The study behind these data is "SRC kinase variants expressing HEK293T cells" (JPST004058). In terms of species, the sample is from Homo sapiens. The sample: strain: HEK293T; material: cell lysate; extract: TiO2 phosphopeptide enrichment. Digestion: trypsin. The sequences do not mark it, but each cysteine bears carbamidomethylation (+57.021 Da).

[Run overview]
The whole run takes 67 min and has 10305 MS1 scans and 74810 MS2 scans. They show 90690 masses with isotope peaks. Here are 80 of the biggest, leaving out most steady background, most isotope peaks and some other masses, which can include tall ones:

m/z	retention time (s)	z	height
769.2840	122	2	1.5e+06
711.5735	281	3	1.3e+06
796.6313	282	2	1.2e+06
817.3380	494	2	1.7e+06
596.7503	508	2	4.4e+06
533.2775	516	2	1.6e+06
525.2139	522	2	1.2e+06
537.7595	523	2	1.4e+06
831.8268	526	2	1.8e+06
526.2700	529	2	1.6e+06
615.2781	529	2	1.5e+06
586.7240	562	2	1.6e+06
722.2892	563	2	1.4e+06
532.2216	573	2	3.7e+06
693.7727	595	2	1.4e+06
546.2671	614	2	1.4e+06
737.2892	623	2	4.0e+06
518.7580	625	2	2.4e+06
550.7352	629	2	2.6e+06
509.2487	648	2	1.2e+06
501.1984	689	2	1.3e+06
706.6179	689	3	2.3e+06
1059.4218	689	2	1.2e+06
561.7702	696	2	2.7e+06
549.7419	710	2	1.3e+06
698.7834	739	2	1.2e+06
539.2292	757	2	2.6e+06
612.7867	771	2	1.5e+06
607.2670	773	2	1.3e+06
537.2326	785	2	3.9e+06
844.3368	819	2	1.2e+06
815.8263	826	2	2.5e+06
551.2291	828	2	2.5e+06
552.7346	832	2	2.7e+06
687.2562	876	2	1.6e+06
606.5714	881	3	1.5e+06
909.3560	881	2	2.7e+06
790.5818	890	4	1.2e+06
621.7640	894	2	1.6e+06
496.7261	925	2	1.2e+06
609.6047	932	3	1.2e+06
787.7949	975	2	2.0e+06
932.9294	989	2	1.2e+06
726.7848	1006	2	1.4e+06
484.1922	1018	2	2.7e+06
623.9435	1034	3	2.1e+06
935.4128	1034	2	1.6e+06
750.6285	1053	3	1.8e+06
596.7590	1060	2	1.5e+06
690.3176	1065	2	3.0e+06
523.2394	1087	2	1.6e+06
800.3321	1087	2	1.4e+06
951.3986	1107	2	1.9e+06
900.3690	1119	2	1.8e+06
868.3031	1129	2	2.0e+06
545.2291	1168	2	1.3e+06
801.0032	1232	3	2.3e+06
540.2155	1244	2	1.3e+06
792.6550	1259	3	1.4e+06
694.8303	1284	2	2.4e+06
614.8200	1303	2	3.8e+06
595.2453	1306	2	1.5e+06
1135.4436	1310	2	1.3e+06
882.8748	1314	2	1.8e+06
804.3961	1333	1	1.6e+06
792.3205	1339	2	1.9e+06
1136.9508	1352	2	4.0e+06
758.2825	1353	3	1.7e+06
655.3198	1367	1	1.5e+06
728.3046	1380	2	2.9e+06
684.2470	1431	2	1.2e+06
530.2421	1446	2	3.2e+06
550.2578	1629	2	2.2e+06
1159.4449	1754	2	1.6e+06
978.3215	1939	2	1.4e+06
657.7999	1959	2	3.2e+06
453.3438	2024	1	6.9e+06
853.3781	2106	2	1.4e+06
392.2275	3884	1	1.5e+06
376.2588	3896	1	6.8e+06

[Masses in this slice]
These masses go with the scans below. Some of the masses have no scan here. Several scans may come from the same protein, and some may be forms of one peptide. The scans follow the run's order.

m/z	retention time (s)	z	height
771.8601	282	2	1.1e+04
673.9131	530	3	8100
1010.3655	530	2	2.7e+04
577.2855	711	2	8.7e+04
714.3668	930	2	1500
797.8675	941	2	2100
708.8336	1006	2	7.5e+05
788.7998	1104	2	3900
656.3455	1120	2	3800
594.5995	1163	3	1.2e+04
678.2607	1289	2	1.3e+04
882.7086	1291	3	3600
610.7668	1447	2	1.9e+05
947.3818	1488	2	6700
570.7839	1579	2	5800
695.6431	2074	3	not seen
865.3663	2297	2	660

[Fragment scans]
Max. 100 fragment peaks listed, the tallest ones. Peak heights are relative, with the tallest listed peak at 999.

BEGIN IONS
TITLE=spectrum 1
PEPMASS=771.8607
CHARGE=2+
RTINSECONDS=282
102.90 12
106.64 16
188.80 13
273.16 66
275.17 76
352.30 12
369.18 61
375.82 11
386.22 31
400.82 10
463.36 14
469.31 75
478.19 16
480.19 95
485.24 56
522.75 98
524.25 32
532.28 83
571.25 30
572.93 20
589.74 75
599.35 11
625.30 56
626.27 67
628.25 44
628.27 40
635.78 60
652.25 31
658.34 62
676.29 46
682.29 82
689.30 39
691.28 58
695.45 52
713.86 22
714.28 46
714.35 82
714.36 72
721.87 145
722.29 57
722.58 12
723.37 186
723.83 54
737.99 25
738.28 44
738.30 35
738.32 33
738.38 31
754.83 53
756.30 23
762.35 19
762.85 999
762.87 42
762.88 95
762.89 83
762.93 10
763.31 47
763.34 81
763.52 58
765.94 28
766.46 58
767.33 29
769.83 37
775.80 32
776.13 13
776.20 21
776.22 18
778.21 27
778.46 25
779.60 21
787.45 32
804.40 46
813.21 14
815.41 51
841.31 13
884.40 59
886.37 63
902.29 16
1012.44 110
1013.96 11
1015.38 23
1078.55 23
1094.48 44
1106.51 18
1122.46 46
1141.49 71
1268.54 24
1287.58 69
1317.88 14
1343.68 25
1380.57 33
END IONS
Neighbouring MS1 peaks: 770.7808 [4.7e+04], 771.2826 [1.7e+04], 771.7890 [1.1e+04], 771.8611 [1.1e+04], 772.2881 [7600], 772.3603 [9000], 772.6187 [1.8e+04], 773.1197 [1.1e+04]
Annotated peaks: 275.17 y(2)+, 626.27 b(9)-NH3++, 628.25 b(4)+, 738.30 b(5)-H2O+, 756.30 b(5)+, 762.85 prec-H2O++, 763.34 prec-NH3++, 1012.44 b(7)+, 1122.46 b(8)-H2O+, 1268.54 b(9)+
Peptide matches: {"EVY[+79.9663]RQQQQQQK": "probable"}
Source protein: Heterogeneous nuclear ribonucleoprotein D-like (HNRNPDL, O14979)

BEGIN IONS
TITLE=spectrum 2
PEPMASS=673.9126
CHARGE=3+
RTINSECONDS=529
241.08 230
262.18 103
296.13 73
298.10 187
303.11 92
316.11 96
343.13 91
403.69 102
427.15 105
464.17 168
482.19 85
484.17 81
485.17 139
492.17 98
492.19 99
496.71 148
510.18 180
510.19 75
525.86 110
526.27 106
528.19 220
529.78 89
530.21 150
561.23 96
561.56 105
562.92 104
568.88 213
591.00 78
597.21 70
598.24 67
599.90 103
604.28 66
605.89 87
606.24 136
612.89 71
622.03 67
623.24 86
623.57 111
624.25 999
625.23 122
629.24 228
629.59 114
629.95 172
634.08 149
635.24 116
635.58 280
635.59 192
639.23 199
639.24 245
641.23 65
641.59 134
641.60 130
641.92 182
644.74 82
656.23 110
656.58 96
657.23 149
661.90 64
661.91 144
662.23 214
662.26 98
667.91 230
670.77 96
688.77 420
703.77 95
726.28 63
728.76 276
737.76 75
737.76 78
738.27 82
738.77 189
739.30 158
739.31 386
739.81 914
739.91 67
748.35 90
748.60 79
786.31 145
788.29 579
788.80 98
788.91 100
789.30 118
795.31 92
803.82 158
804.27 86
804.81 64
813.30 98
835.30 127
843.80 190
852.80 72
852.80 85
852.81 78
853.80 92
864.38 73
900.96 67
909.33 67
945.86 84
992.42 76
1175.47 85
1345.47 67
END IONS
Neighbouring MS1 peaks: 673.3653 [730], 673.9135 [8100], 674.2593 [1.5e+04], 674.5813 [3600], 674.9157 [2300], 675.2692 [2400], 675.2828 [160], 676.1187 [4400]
Annotated peaks: 298.10 b(3)-H2O+, 316.11 b(3)+, 427.15 b(4)-H2O+, 496.71 y(8)++, 528.19 b(5)-H2O+, 561.23 y(9)++, 568.88 y(14)+++, 624.25 y(11)-H3PO4++, 644.74 y(10)++, 657.23 b(6)-H2O+, 667.91 prec-H2O+++, 688.77 y(12)-H3PO4++, 728.76 y(12)-H2O++, 737.76 y(12)++, 738.27 y(12)++ isotope, 739.30 y(13)-H3PO4++, 748.35 y(6)+, 788.29 y(13)++, 803.82 y(14)-H3PO4++, 843.80 y(14)-H2O++, 852.81 y(14)++, 992.42 y(8)+, 1345.47 y(11)+
Peptide matches: {"EGEETEGS[+79.9663]EEDDKENDK": "confident"}
Source protein: Nuclear autoantigenic sperm protein (NASP, P49321)

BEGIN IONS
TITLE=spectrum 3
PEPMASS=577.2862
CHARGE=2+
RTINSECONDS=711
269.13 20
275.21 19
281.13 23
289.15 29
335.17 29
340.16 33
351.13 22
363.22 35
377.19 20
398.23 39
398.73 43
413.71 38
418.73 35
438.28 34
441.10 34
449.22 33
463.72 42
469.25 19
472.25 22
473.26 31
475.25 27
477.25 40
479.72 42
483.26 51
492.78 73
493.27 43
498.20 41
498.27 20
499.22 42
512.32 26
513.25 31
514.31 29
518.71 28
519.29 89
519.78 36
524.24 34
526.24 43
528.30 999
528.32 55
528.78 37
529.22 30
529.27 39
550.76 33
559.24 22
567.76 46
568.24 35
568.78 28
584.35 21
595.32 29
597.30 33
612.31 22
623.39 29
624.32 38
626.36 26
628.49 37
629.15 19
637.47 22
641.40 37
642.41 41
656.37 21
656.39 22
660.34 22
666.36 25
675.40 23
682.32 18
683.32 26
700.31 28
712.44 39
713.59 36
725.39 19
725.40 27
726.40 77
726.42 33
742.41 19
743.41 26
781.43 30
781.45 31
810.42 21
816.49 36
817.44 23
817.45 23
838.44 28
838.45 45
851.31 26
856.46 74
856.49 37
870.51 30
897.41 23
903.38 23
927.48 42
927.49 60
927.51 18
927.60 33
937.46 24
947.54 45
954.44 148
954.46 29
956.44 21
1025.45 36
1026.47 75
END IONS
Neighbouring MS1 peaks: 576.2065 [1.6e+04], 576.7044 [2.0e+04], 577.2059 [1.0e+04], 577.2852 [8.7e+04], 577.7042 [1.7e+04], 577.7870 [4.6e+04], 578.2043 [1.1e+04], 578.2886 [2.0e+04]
Annotated peaks: 377.19 y(7)++, 449.22 y(9)++, 472.25 b(6)+, 498.20 y(4)+, 528.30 prec-H3PO4++, 568.78 prec-NH3++, 656.37 b(8)+, 682.32 y(6)+, 725.39 b(9)-H2O+, 742.41 y(8)-H3PO4+, 743.41 b(9)+, 856.46 y(10)-H3PO4+, 897.41 y(9)+, 927.49 y(11)-H3PO4+, 954.44 y(10)+, 1025.45 y(11)+
Peptide matches: {"KAGGSAALSPS[+79.9663]K": "probable", "KAGGSAALS[+79.9663]PSK": "unlikely"}
Positional isomers that this scan does not fully resolve.
Source protein: Histone H1.10 (H1-10, Q92522)

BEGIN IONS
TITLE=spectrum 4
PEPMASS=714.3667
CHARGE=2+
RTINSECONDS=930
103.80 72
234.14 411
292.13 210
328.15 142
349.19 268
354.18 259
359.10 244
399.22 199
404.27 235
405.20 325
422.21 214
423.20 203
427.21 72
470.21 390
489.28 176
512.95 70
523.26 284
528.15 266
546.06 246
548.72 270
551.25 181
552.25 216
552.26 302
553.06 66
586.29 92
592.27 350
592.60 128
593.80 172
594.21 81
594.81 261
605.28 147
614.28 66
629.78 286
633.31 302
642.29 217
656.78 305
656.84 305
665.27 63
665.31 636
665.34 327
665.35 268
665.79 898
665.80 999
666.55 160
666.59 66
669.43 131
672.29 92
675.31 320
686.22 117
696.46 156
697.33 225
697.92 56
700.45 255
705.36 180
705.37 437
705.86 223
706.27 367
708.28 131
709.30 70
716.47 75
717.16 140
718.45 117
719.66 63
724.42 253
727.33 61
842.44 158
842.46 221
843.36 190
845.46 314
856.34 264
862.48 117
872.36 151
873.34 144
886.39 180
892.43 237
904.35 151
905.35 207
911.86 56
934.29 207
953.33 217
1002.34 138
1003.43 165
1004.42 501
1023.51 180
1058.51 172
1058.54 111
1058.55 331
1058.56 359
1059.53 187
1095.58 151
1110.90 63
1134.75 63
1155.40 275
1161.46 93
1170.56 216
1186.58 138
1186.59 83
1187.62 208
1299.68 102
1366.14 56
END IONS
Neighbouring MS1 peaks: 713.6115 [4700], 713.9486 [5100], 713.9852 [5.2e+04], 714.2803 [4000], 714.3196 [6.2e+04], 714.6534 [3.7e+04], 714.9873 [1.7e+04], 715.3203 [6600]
Annotated peaks: 349.19 y(7)-NH3++, 489.28 y(5)+, 586.29 b(5)+, 593.80 y(11)++, 697.33 b(6)-NH3+, 705.36 prec-H2O++, 705.86 prec-NH3++, 842.44 y(8)+, 1058.51 y(10)+, 1186.59 y(11)+, 1299.68 y(12)+
Peptide matches: {"QLQSEQPQTAAAR": "probable"}
Source protein: V-type proton ATPase subunit H (ATP6V1H, Q9UI12)

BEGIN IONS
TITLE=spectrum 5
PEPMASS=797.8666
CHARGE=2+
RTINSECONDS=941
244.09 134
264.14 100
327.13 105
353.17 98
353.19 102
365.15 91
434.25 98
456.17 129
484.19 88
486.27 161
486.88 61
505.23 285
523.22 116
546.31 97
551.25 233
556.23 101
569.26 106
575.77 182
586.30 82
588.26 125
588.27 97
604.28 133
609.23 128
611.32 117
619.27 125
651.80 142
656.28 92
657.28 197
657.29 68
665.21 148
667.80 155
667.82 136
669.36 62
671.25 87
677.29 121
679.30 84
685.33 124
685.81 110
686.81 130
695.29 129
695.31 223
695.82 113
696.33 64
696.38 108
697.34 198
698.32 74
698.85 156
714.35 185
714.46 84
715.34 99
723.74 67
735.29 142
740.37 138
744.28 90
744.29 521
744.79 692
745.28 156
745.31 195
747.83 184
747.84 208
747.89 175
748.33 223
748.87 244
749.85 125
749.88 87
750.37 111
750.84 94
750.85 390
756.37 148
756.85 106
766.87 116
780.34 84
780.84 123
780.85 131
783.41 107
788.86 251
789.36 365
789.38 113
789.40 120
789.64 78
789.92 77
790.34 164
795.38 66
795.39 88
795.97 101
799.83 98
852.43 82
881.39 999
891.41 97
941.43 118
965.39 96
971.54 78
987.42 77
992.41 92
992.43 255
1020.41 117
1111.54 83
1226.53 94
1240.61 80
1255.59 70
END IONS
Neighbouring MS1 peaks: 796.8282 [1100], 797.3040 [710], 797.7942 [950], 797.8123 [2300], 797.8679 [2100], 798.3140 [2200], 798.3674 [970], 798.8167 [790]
Annotated peaks: 484.19 y(4)+, 505.23 y(9)++, 569.26 b(5)-NH3+, 656.28 y(6)+, 677.29 y(12)++, 696.33 b(6)-H2O+, 714.35 b(6)+, 748.87 prec-H3PO4++, 783.41 y(8)-H3PO4+, 788.86 prec-H2O++, 789.36 prec-NH3++, 881.39 y(8)+, 992.43 y(9)-NH3+, 1111.54 b(10)+, 1255.59 y(12)-H3PO4+
Peptide matches: {"QLQSEQPQTAAARS[+79.9663]": "probable"}
Source protein: V-type proton ATPase subunit H (ATP6V1H, Q9UI12)

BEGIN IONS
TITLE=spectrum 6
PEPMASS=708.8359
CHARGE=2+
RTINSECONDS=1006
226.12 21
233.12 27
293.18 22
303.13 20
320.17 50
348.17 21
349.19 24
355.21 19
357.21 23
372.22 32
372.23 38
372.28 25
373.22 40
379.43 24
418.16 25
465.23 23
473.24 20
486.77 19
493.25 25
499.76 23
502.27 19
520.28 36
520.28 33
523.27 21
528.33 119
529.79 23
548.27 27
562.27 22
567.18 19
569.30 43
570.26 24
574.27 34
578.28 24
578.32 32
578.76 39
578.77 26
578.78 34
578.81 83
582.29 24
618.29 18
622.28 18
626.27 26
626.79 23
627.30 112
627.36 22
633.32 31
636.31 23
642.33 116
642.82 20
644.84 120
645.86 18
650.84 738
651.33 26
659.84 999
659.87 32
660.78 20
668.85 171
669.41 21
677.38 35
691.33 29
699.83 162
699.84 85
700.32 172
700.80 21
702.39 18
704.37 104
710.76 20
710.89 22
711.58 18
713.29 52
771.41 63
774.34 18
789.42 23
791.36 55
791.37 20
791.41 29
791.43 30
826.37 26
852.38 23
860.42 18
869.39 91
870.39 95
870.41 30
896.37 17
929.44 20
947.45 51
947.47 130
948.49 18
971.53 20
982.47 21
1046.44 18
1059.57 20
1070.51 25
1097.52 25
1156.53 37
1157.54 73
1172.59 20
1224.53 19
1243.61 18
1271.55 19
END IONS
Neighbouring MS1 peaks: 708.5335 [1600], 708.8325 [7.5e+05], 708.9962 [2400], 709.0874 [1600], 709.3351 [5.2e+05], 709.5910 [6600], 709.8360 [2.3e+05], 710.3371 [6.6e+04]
Annotated peaks: no assignments
Peptide matches: unassigned

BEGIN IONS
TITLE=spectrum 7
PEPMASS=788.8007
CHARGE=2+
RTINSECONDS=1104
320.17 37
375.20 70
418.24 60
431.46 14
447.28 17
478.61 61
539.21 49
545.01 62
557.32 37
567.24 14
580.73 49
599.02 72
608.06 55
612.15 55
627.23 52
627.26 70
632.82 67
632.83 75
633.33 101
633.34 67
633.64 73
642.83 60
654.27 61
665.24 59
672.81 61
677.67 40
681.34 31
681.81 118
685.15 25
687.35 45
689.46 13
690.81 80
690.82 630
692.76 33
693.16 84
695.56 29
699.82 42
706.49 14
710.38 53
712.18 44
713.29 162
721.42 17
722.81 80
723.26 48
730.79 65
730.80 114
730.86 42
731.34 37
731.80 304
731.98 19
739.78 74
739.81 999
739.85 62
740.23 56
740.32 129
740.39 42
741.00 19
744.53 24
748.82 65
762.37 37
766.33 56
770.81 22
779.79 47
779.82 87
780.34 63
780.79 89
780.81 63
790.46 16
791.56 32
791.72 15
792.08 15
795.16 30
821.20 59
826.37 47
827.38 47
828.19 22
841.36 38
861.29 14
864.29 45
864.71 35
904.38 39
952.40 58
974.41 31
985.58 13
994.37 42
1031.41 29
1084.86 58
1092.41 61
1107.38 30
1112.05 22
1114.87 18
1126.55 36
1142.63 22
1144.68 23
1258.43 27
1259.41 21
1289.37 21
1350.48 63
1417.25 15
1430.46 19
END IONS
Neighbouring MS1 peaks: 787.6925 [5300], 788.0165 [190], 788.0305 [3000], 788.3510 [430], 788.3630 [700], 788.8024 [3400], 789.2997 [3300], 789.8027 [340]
Annotated peaks: 320.17 b(2)+, 539.21 y(4)+, 713.29 y(6)+, 826.37 y(7)+, 827.38 y(7)+ isotope, 864.29 b(6)+, 1107.38 b(9)-H3PO4+, 1430.46 b(11)+
Peptide matches: {"RYPS[+79.9663]S[+79.9663]ISSS[+79.9663]PQK": "unlikely", "RY[+79.9663]PS[+79.9663]SISSS[+79.9663]PQK": "unlikely"}
Positional isomers that this scan does not fully resolve.
Source protein: Ubiquitin-associated protein 2-like (UBAP2L, Q14157), if the peptide is right

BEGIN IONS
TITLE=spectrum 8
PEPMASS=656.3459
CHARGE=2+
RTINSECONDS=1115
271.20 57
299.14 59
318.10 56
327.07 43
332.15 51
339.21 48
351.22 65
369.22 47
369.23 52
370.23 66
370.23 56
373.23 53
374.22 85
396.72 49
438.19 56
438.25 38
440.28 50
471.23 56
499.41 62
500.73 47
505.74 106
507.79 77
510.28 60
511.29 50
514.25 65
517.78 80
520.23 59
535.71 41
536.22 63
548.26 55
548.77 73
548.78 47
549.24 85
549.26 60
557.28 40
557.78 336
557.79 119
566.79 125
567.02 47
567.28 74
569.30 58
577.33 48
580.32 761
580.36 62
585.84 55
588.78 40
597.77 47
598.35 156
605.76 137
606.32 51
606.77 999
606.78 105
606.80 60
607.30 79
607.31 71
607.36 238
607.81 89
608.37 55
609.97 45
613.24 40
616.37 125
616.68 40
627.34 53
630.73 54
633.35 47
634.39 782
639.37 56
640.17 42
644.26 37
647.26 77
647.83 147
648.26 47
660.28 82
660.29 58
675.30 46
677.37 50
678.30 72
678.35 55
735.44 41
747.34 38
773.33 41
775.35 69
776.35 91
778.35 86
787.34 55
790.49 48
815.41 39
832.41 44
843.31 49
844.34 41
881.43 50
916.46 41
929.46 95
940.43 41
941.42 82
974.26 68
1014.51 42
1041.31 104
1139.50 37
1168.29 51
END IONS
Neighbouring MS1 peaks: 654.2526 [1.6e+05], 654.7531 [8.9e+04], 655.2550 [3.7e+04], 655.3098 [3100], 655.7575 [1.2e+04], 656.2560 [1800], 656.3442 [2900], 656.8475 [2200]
Annotated peaks: 440.28 y(4)+, 569.30 y(11)-H2O++, 580.32 b(6)-H3PO4+, 607.36 prec-H3PO4++, 634.39 y(6)+, 647.83 prec-NH3++, 660.29 b(6)-H2O+, 677.37 b(7)-H3PO4+, 678.30 b(6)+, 735.44 y(7)+, 775.35 b(7)+, 916.46 y(8)+
Peptide matches: {"RAAPT[+79.9663]TPPPPVK": "likely", "RAAPTT[+79.9663]PPPPVK": "unlikely"}
Positional isomers that this scan does not fully resolve.
Source protein: NCK-interacting protein with SH3 domain (NCKIPSD, Q9NZQ3)

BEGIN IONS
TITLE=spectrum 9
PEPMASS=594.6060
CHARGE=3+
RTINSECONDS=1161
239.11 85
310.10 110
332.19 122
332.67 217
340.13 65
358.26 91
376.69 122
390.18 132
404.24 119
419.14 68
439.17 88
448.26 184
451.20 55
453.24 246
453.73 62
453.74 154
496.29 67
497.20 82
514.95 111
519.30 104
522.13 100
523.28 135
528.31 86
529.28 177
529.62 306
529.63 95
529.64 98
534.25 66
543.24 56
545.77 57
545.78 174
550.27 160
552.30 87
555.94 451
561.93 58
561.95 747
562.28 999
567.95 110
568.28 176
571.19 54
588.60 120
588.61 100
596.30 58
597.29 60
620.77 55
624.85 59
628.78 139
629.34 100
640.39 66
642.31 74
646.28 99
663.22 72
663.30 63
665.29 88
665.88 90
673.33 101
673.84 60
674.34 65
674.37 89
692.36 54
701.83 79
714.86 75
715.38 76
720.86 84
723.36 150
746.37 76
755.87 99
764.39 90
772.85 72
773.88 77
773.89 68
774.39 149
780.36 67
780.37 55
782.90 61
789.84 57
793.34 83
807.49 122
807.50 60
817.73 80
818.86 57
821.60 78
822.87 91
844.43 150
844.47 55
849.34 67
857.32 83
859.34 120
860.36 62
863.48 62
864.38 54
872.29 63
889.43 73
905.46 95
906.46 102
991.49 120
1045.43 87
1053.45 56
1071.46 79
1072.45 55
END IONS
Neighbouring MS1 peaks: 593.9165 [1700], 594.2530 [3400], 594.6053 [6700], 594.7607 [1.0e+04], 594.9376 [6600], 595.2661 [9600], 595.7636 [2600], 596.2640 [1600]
Annotated peaks: 239.11 b(2)+, 390.18 b(8)-H3PO4++, 404.24 y(8)-H3PO4++, 439.17 b(8)++, 453.24 y(8)++, 496.29 y(10)-H3PO4++, 561.95 prec-H3PO4+++, 588.60 prec-H2O+++, 620.77 b(12)-H2O++, 628.78 y(11)++, 723.36 y(14)-H3PO4++, 773.88 y(15)-H3PO4++, 822.87 y(15)++, 905.46 y(8)+, 906.46 y(8)+ isotope, 1045.43 b(10)+
Peptide matches: {"HTTSVS[+79.9663]PSPAGRS[+79.9663]PLK": "likely", "HTTSVSPS[+79.9663]PAGRS[+79.9663]PLK": "unlikely"}
Positional isomers that this scan does not fully resolve.
Source protein: Dedicator of cytokinesis protein 4 (DOCK4, Q8N1I0)

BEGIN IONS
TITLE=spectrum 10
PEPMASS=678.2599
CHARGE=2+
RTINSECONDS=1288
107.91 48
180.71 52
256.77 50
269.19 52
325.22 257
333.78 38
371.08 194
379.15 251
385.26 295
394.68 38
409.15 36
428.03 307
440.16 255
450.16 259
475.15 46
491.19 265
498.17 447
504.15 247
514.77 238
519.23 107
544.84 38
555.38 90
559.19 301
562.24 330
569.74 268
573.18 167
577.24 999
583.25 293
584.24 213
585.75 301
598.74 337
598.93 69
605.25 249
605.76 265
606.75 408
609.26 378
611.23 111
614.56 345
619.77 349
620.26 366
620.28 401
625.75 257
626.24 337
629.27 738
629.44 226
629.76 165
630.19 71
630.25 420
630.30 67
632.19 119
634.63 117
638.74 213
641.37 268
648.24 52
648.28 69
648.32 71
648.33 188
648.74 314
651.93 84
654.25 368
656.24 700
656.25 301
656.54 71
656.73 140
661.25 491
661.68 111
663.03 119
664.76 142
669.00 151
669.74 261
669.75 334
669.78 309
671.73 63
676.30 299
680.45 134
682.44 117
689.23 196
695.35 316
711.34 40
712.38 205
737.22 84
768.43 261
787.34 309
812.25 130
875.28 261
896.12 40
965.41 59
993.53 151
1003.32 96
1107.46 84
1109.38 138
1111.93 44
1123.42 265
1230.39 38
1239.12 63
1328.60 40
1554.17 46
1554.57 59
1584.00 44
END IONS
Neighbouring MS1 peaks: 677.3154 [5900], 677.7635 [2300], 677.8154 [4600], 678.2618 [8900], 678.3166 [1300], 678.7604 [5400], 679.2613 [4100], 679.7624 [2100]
Annotated peaks: no assignments
Peptide matches: not identified

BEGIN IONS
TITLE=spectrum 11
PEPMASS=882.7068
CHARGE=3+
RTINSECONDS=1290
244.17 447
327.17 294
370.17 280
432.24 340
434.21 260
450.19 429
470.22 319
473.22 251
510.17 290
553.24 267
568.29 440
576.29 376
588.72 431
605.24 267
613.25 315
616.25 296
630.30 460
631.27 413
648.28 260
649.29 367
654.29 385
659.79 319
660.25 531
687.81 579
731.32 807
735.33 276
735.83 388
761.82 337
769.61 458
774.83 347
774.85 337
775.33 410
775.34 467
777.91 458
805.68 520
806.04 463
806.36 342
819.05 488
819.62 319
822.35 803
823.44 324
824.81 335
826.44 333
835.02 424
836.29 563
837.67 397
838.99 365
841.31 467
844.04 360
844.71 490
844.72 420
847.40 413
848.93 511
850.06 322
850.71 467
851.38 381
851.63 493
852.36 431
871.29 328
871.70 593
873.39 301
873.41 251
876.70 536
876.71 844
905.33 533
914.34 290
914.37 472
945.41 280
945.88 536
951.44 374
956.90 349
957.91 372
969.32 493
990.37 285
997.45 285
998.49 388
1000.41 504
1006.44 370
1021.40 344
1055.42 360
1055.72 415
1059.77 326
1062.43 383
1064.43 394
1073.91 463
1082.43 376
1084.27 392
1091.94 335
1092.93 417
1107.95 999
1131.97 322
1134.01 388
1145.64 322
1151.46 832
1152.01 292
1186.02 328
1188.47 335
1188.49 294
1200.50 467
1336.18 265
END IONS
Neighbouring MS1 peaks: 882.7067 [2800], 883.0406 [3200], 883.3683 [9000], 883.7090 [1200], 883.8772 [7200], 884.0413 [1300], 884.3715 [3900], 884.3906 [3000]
Annotated peaks: 244.17 y(2)+, 327.17 b(4)-H2O+, 432.24 y(4)+, 553.24 y(10)++, 648.28 b(7)+, 687.81 y(13)++, 731.32 y(14)++, 735.33 b(8)+, 774.83 y(15)++, 775.33 y(15)++ isotope, 805.68 y(23)+++, 850.06 prec-H3PO4+++, 876.70 prec-H2O+++, 1055.42 y(20)-H2O++, 1064.43 y(20)++, 1107.95 b(22)++, 1151.46 b(23)++, 1188.49 y(11)-H2O+
Peptide matches: {"GSSLSSESS[+79.9663]PVSSPATNHSS[+79.9663]PASTPK": "possible", "GSSLSSESS[+79.9663]PVSSPATNHS[+79.9663]SPASTPK": "unlikely", "GSSLSSESSPVSS[+79.9663]PATNHSS[+79.9663]PASTPK": "unlikely", "GSSLSSES[+79.9663]SPVSSPATNHSS[+79.9663]PASTPK": "unlikely"}
Positional isomers that this scan does not fully resolve.
Source protein: Genetic suppressor element 1 (GSE1, Q14687), if the peptide is right

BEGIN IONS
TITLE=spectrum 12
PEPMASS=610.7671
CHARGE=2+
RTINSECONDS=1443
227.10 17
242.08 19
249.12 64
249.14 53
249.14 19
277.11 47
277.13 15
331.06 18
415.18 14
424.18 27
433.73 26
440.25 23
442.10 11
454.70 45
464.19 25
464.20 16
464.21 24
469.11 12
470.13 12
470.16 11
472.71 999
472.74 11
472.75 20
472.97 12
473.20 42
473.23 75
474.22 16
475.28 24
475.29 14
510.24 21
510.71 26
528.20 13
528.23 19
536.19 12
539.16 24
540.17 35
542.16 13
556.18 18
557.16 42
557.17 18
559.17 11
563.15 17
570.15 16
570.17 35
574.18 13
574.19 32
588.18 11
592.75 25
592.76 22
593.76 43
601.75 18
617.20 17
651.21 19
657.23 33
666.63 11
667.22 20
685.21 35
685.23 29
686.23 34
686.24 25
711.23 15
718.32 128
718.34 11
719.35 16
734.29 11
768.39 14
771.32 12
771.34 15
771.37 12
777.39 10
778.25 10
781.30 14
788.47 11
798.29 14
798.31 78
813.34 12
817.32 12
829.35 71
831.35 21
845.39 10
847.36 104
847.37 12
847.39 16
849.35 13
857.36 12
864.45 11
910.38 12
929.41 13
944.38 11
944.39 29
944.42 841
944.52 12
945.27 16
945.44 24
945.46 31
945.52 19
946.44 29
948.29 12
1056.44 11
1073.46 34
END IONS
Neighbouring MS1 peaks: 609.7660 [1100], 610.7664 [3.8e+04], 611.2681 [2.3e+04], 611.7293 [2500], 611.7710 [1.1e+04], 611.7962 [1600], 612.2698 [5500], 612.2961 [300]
Annotated peaks: 249.12 a(2)+, 277.11 b(2)+, 415.18 y(6)-H2O++, 424.18 y(6)++, 464.20 y(7)-NH3++, 472.71 y(7)++, 475.28 y(4)+, 528.23 y(8)-H2O++, 557.17 internal-PEY[+79.9663]S, 601.75 prec-H2O++, 685.23 internal-PEY[+79.9663]SQ, 718.32 y(5)+, 798.31 internal-PEY[+79.9663]SQI, 829.35 y(6)-H2O+, 847.36 y(6)+, 944.42 y(7)+, 1056.44 y(8)-NH3+, 1073.46 y(8)+
Peptide matches: {"FEPEY[+79.9663]SQIK": "confident"}
Source protein: La-related protein 1 (LARP1, Q6PKG0)

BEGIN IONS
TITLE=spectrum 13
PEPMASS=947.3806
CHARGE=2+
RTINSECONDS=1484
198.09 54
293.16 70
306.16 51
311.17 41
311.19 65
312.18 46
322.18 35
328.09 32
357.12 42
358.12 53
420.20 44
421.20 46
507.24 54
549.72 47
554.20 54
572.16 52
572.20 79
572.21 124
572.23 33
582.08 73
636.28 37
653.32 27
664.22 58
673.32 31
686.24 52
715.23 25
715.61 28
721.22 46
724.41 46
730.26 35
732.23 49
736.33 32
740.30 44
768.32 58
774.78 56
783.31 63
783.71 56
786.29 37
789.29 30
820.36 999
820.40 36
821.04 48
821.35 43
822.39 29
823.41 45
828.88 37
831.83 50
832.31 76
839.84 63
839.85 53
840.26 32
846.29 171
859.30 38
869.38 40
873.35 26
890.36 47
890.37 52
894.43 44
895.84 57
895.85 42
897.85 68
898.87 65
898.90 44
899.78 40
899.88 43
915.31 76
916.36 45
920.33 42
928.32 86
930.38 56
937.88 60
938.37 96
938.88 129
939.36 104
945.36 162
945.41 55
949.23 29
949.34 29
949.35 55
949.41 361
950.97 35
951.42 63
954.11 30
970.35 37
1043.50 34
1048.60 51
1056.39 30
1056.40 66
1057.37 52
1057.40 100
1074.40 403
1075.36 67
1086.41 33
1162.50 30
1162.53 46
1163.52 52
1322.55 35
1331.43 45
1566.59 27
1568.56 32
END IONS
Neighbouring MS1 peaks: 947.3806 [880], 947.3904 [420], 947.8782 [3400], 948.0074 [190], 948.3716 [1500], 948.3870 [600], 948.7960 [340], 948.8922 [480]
Annotated peaks: 198.09 b(2)-H2O+, 306.16 y(2)+, 311.17 b(3)-H2O+, 357.12 internal-IY[+79.9663], 420.20 y(3)+, 507.24 y(4)+, 554.20 b(4)-H2O+, 572.21 b(4)+, 636.28 y(5)+, 715.23 b(5)-NH3+, 732.23 b(5)+, 774.78 y(12)-NH3++, 783.31 y(12)++, 820.36 y(7)+, 839.84 y(13)++, 846.29 b(6)+, 890.36 y(14)++, 928.32 b(7)-NH3+, 938.37 prec-H2O++, 938.88 prec-NH3++, 945.36 b(7)+, 949.41 y(8)+, 1056.39 b(8)-H2O+, 1057.37 b(8)-NH3+, 1074.40 b(8)+, 1162.53 y(10)+, 1163.52 y(10)+ isotope, 1322.55 y(11)+
Peptide matches: {"NTIY[+79.9663]CNVEPSESNMR": "confident"}
Source protein: Mediator of RNA polymerase II transcription subunit 12 (MED12, Q93074)

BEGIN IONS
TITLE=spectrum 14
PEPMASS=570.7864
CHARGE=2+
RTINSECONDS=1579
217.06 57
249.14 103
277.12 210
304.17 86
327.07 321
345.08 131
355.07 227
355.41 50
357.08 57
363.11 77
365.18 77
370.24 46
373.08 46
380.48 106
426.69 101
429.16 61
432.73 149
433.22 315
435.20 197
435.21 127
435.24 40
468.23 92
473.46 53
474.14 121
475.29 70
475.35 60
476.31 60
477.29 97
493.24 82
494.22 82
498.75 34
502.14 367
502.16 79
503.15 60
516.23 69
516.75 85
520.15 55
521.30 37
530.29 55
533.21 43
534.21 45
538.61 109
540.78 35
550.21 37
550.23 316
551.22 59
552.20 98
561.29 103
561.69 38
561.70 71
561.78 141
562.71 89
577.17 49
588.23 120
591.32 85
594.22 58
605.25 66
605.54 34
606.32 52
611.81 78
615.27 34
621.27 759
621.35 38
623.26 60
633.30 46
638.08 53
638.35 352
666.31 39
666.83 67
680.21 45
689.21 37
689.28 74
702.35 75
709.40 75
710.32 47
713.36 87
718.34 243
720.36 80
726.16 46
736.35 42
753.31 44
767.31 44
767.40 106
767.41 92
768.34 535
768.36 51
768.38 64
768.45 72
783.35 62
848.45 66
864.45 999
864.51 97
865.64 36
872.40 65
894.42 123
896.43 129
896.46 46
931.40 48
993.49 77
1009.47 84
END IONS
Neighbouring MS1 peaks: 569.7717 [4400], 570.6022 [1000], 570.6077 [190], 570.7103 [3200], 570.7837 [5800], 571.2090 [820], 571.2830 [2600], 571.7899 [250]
Against scan 12, this peptide measures about 79.96 Da lighter. The peaks in common include that scan's b(2)+ and y(4)+. Shifted by that mass, divided by the ion's charge: scan 12's y(5)+ to 638.35, y(6)+ to 767.40, y(7)+ to 864.45, y(7)++ to 432.73, y(8)+ to 993.49.
Annotated peaks: 277.12 b(2)+, 432.73 y(7)++, 475.29 y(4)+, 561.78 prec-H2O++, 638.35 y(5)+, 753.31 b(6)+, 767.40 y(6)+, 864.45 y(7)+, 993.49 y(8)+
Peptide matches: {"FEPEYSQIK": "confident"}
Source protein: La-related protein 1 (LARP1, Q6PKG0)

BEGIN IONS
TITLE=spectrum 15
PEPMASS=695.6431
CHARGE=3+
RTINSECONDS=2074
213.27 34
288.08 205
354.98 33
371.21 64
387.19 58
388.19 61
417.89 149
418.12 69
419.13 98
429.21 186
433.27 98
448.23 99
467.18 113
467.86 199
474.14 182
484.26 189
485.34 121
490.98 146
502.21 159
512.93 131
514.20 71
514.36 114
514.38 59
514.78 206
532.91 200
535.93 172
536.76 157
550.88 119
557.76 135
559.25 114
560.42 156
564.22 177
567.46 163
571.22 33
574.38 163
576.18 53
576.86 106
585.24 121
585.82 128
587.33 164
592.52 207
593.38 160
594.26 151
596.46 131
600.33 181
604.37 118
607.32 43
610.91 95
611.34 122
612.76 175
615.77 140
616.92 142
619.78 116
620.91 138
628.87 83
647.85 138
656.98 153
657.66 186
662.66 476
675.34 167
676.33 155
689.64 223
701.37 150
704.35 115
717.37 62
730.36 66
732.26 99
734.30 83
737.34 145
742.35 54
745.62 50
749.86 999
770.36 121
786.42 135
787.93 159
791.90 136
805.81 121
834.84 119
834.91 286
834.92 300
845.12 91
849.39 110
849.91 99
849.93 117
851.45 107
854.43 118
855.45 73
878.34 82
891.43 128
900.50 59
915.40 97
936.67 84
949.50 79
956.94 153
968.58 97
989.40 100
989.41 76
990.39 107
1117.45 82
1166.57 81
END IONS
Annotated peaks: 288.08 b(3)+, 474.14 b(5)+, 536.76 b(10)-H2O++, 619.78 y(11)++, 676.33 y(12)++, 689.64 prec-H2O+++, 734.30 b(7)+, 749.86 y(13)++, 834.91 y(15)++, 878.34 y(8)-H2O+, 956.94 y(17)++
Peptide matches: {"GDDEGIFISRVS[+79.9663]EEGPAAR": "likely", "GDDEGIFIS[+79.9663]RVSEEGPAAR": "unlikely"}
Positional isomers that this scan does not fully resolve.
Source protein: Protein scribble homolog (SCRIB, Q14160)

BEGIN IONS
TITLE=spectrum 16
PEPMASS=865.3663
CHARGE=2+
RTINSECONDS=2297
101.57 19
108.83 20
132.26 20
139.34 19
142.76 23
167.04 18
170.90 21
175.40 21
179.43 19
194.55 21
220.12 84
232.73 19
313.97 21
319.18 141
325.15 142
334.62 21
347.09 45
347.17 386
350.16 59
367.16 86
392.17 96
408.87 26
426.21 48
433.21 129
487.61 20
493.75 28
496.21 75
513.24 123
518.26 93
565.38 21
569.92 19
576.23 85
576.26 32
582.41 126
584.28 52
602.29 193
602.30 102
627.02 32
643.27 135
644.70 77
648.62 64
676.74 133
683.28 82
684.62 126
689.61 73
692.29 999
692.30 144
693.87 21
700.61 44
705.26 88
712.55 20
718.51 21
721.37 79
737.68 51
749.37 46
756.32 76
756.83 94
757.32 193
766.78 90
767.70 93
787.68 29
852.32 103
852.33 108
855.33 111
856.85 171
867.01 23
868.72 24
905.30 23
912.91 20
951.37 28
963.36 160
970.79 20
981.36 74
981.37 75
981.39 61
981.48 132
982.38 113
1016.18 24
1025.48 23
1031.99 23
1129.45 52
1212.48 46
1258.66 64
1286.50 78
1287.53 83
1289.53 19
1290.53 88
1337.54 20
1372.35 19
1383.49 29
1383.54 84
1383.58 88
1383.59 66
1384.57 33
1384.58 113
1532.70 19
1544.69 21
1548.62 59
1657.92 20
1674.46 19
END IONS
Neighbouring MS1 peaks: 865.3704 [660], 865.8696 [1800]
Annotated peaks: 319.18 a(3)+, 347.17 b(3)+, 426.21 b(4)-H2O+, 576.23 y(4)+, 584.28 b(6)-H2O+, 602.29 b(6)+, 683.28 y(11)-H2O++, 692.29 y(11)++, 705.26 y(5)+, 721.37 a(7)+, 749.37 b(7)+, 756.32 y(12)++, 852.33 y(6)+, 856.85 prec-NH3++, 963.36 y(7)-H2O+, 981.37 y(7)+, 1025.48 b(9)+, 1212.48 y(9)-NH3+, 1286.50 y(10)+, 1383.58 y(11)+, 1384.58 y(11)+ isotope
Peptide matches: {"FAQPGTFEFEY[+79.9663]ASR": "confident"}
Source protein: Paraspeckle component 1 (PSPC1, Q8WXF1)

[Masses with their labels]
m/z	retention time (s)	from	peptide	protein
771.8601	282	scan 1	EVY[+79.9663]RQQQQQQK	HNRNPDL
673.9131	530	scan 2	EGEETEGS[+79.9663]EEDDKENDK	NASP
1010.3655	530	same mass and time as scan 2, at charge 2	EGEETEGS[+79.9663]EEDDKENDK	NASP
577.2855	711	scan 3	KAGGSAALSPS[+79.9663]K (site uncertain)	H1-10
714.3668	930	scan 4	QLQSEQPQTAAAR	ATP6V1H
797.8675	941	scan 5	QLQSEQPQTAAARS[+79.9663]	ATP6V1H
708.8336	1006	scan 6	unlabelled	-
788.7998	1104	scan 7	RYPS[+79.9663]S[+79.9663]ISSS[+79.9663]PQK (only a guess)	UBAP2L, if the peptide is right
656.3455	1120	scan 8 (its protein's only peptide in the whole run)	RAAPT[+79.9663]TPPPPVK (site uncertain)	NCKIPSD (rests on one peptide)
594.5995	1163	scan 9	HTTSVS[+79.9663]PSPAGRS[+79.9663]PLK (site uncertain)	DOCK4
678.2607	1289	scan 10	unlabelled	-
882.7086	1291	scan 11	GSSLSSESS[+79.9663]PVSSPATNHSS[+79.9663]PASTPK (only a guess)	GSE1, if the peptide is right
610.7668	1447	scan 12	FEPEY[+79.9663]SQIK	LARP1
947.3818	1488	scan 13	NTIY[+79.9663]CNVEPSESNMR	MED12
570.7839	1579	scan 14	FEPEYSQIK	LARP1
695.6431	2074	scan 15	GDDEGIFISRVS[+79.9663]EEGPAAR (site uncertain)	SCRIB
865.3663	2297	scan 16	FAQPGTFEFEY[+79.9663]ASR	PSPC1

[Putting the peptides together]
- Scans 4 and 5: 2 peptides of V-type proton ATPase subunit H (ATP6V1H, Q9UI12). These scans cover residues 470-483 of its 483 residues.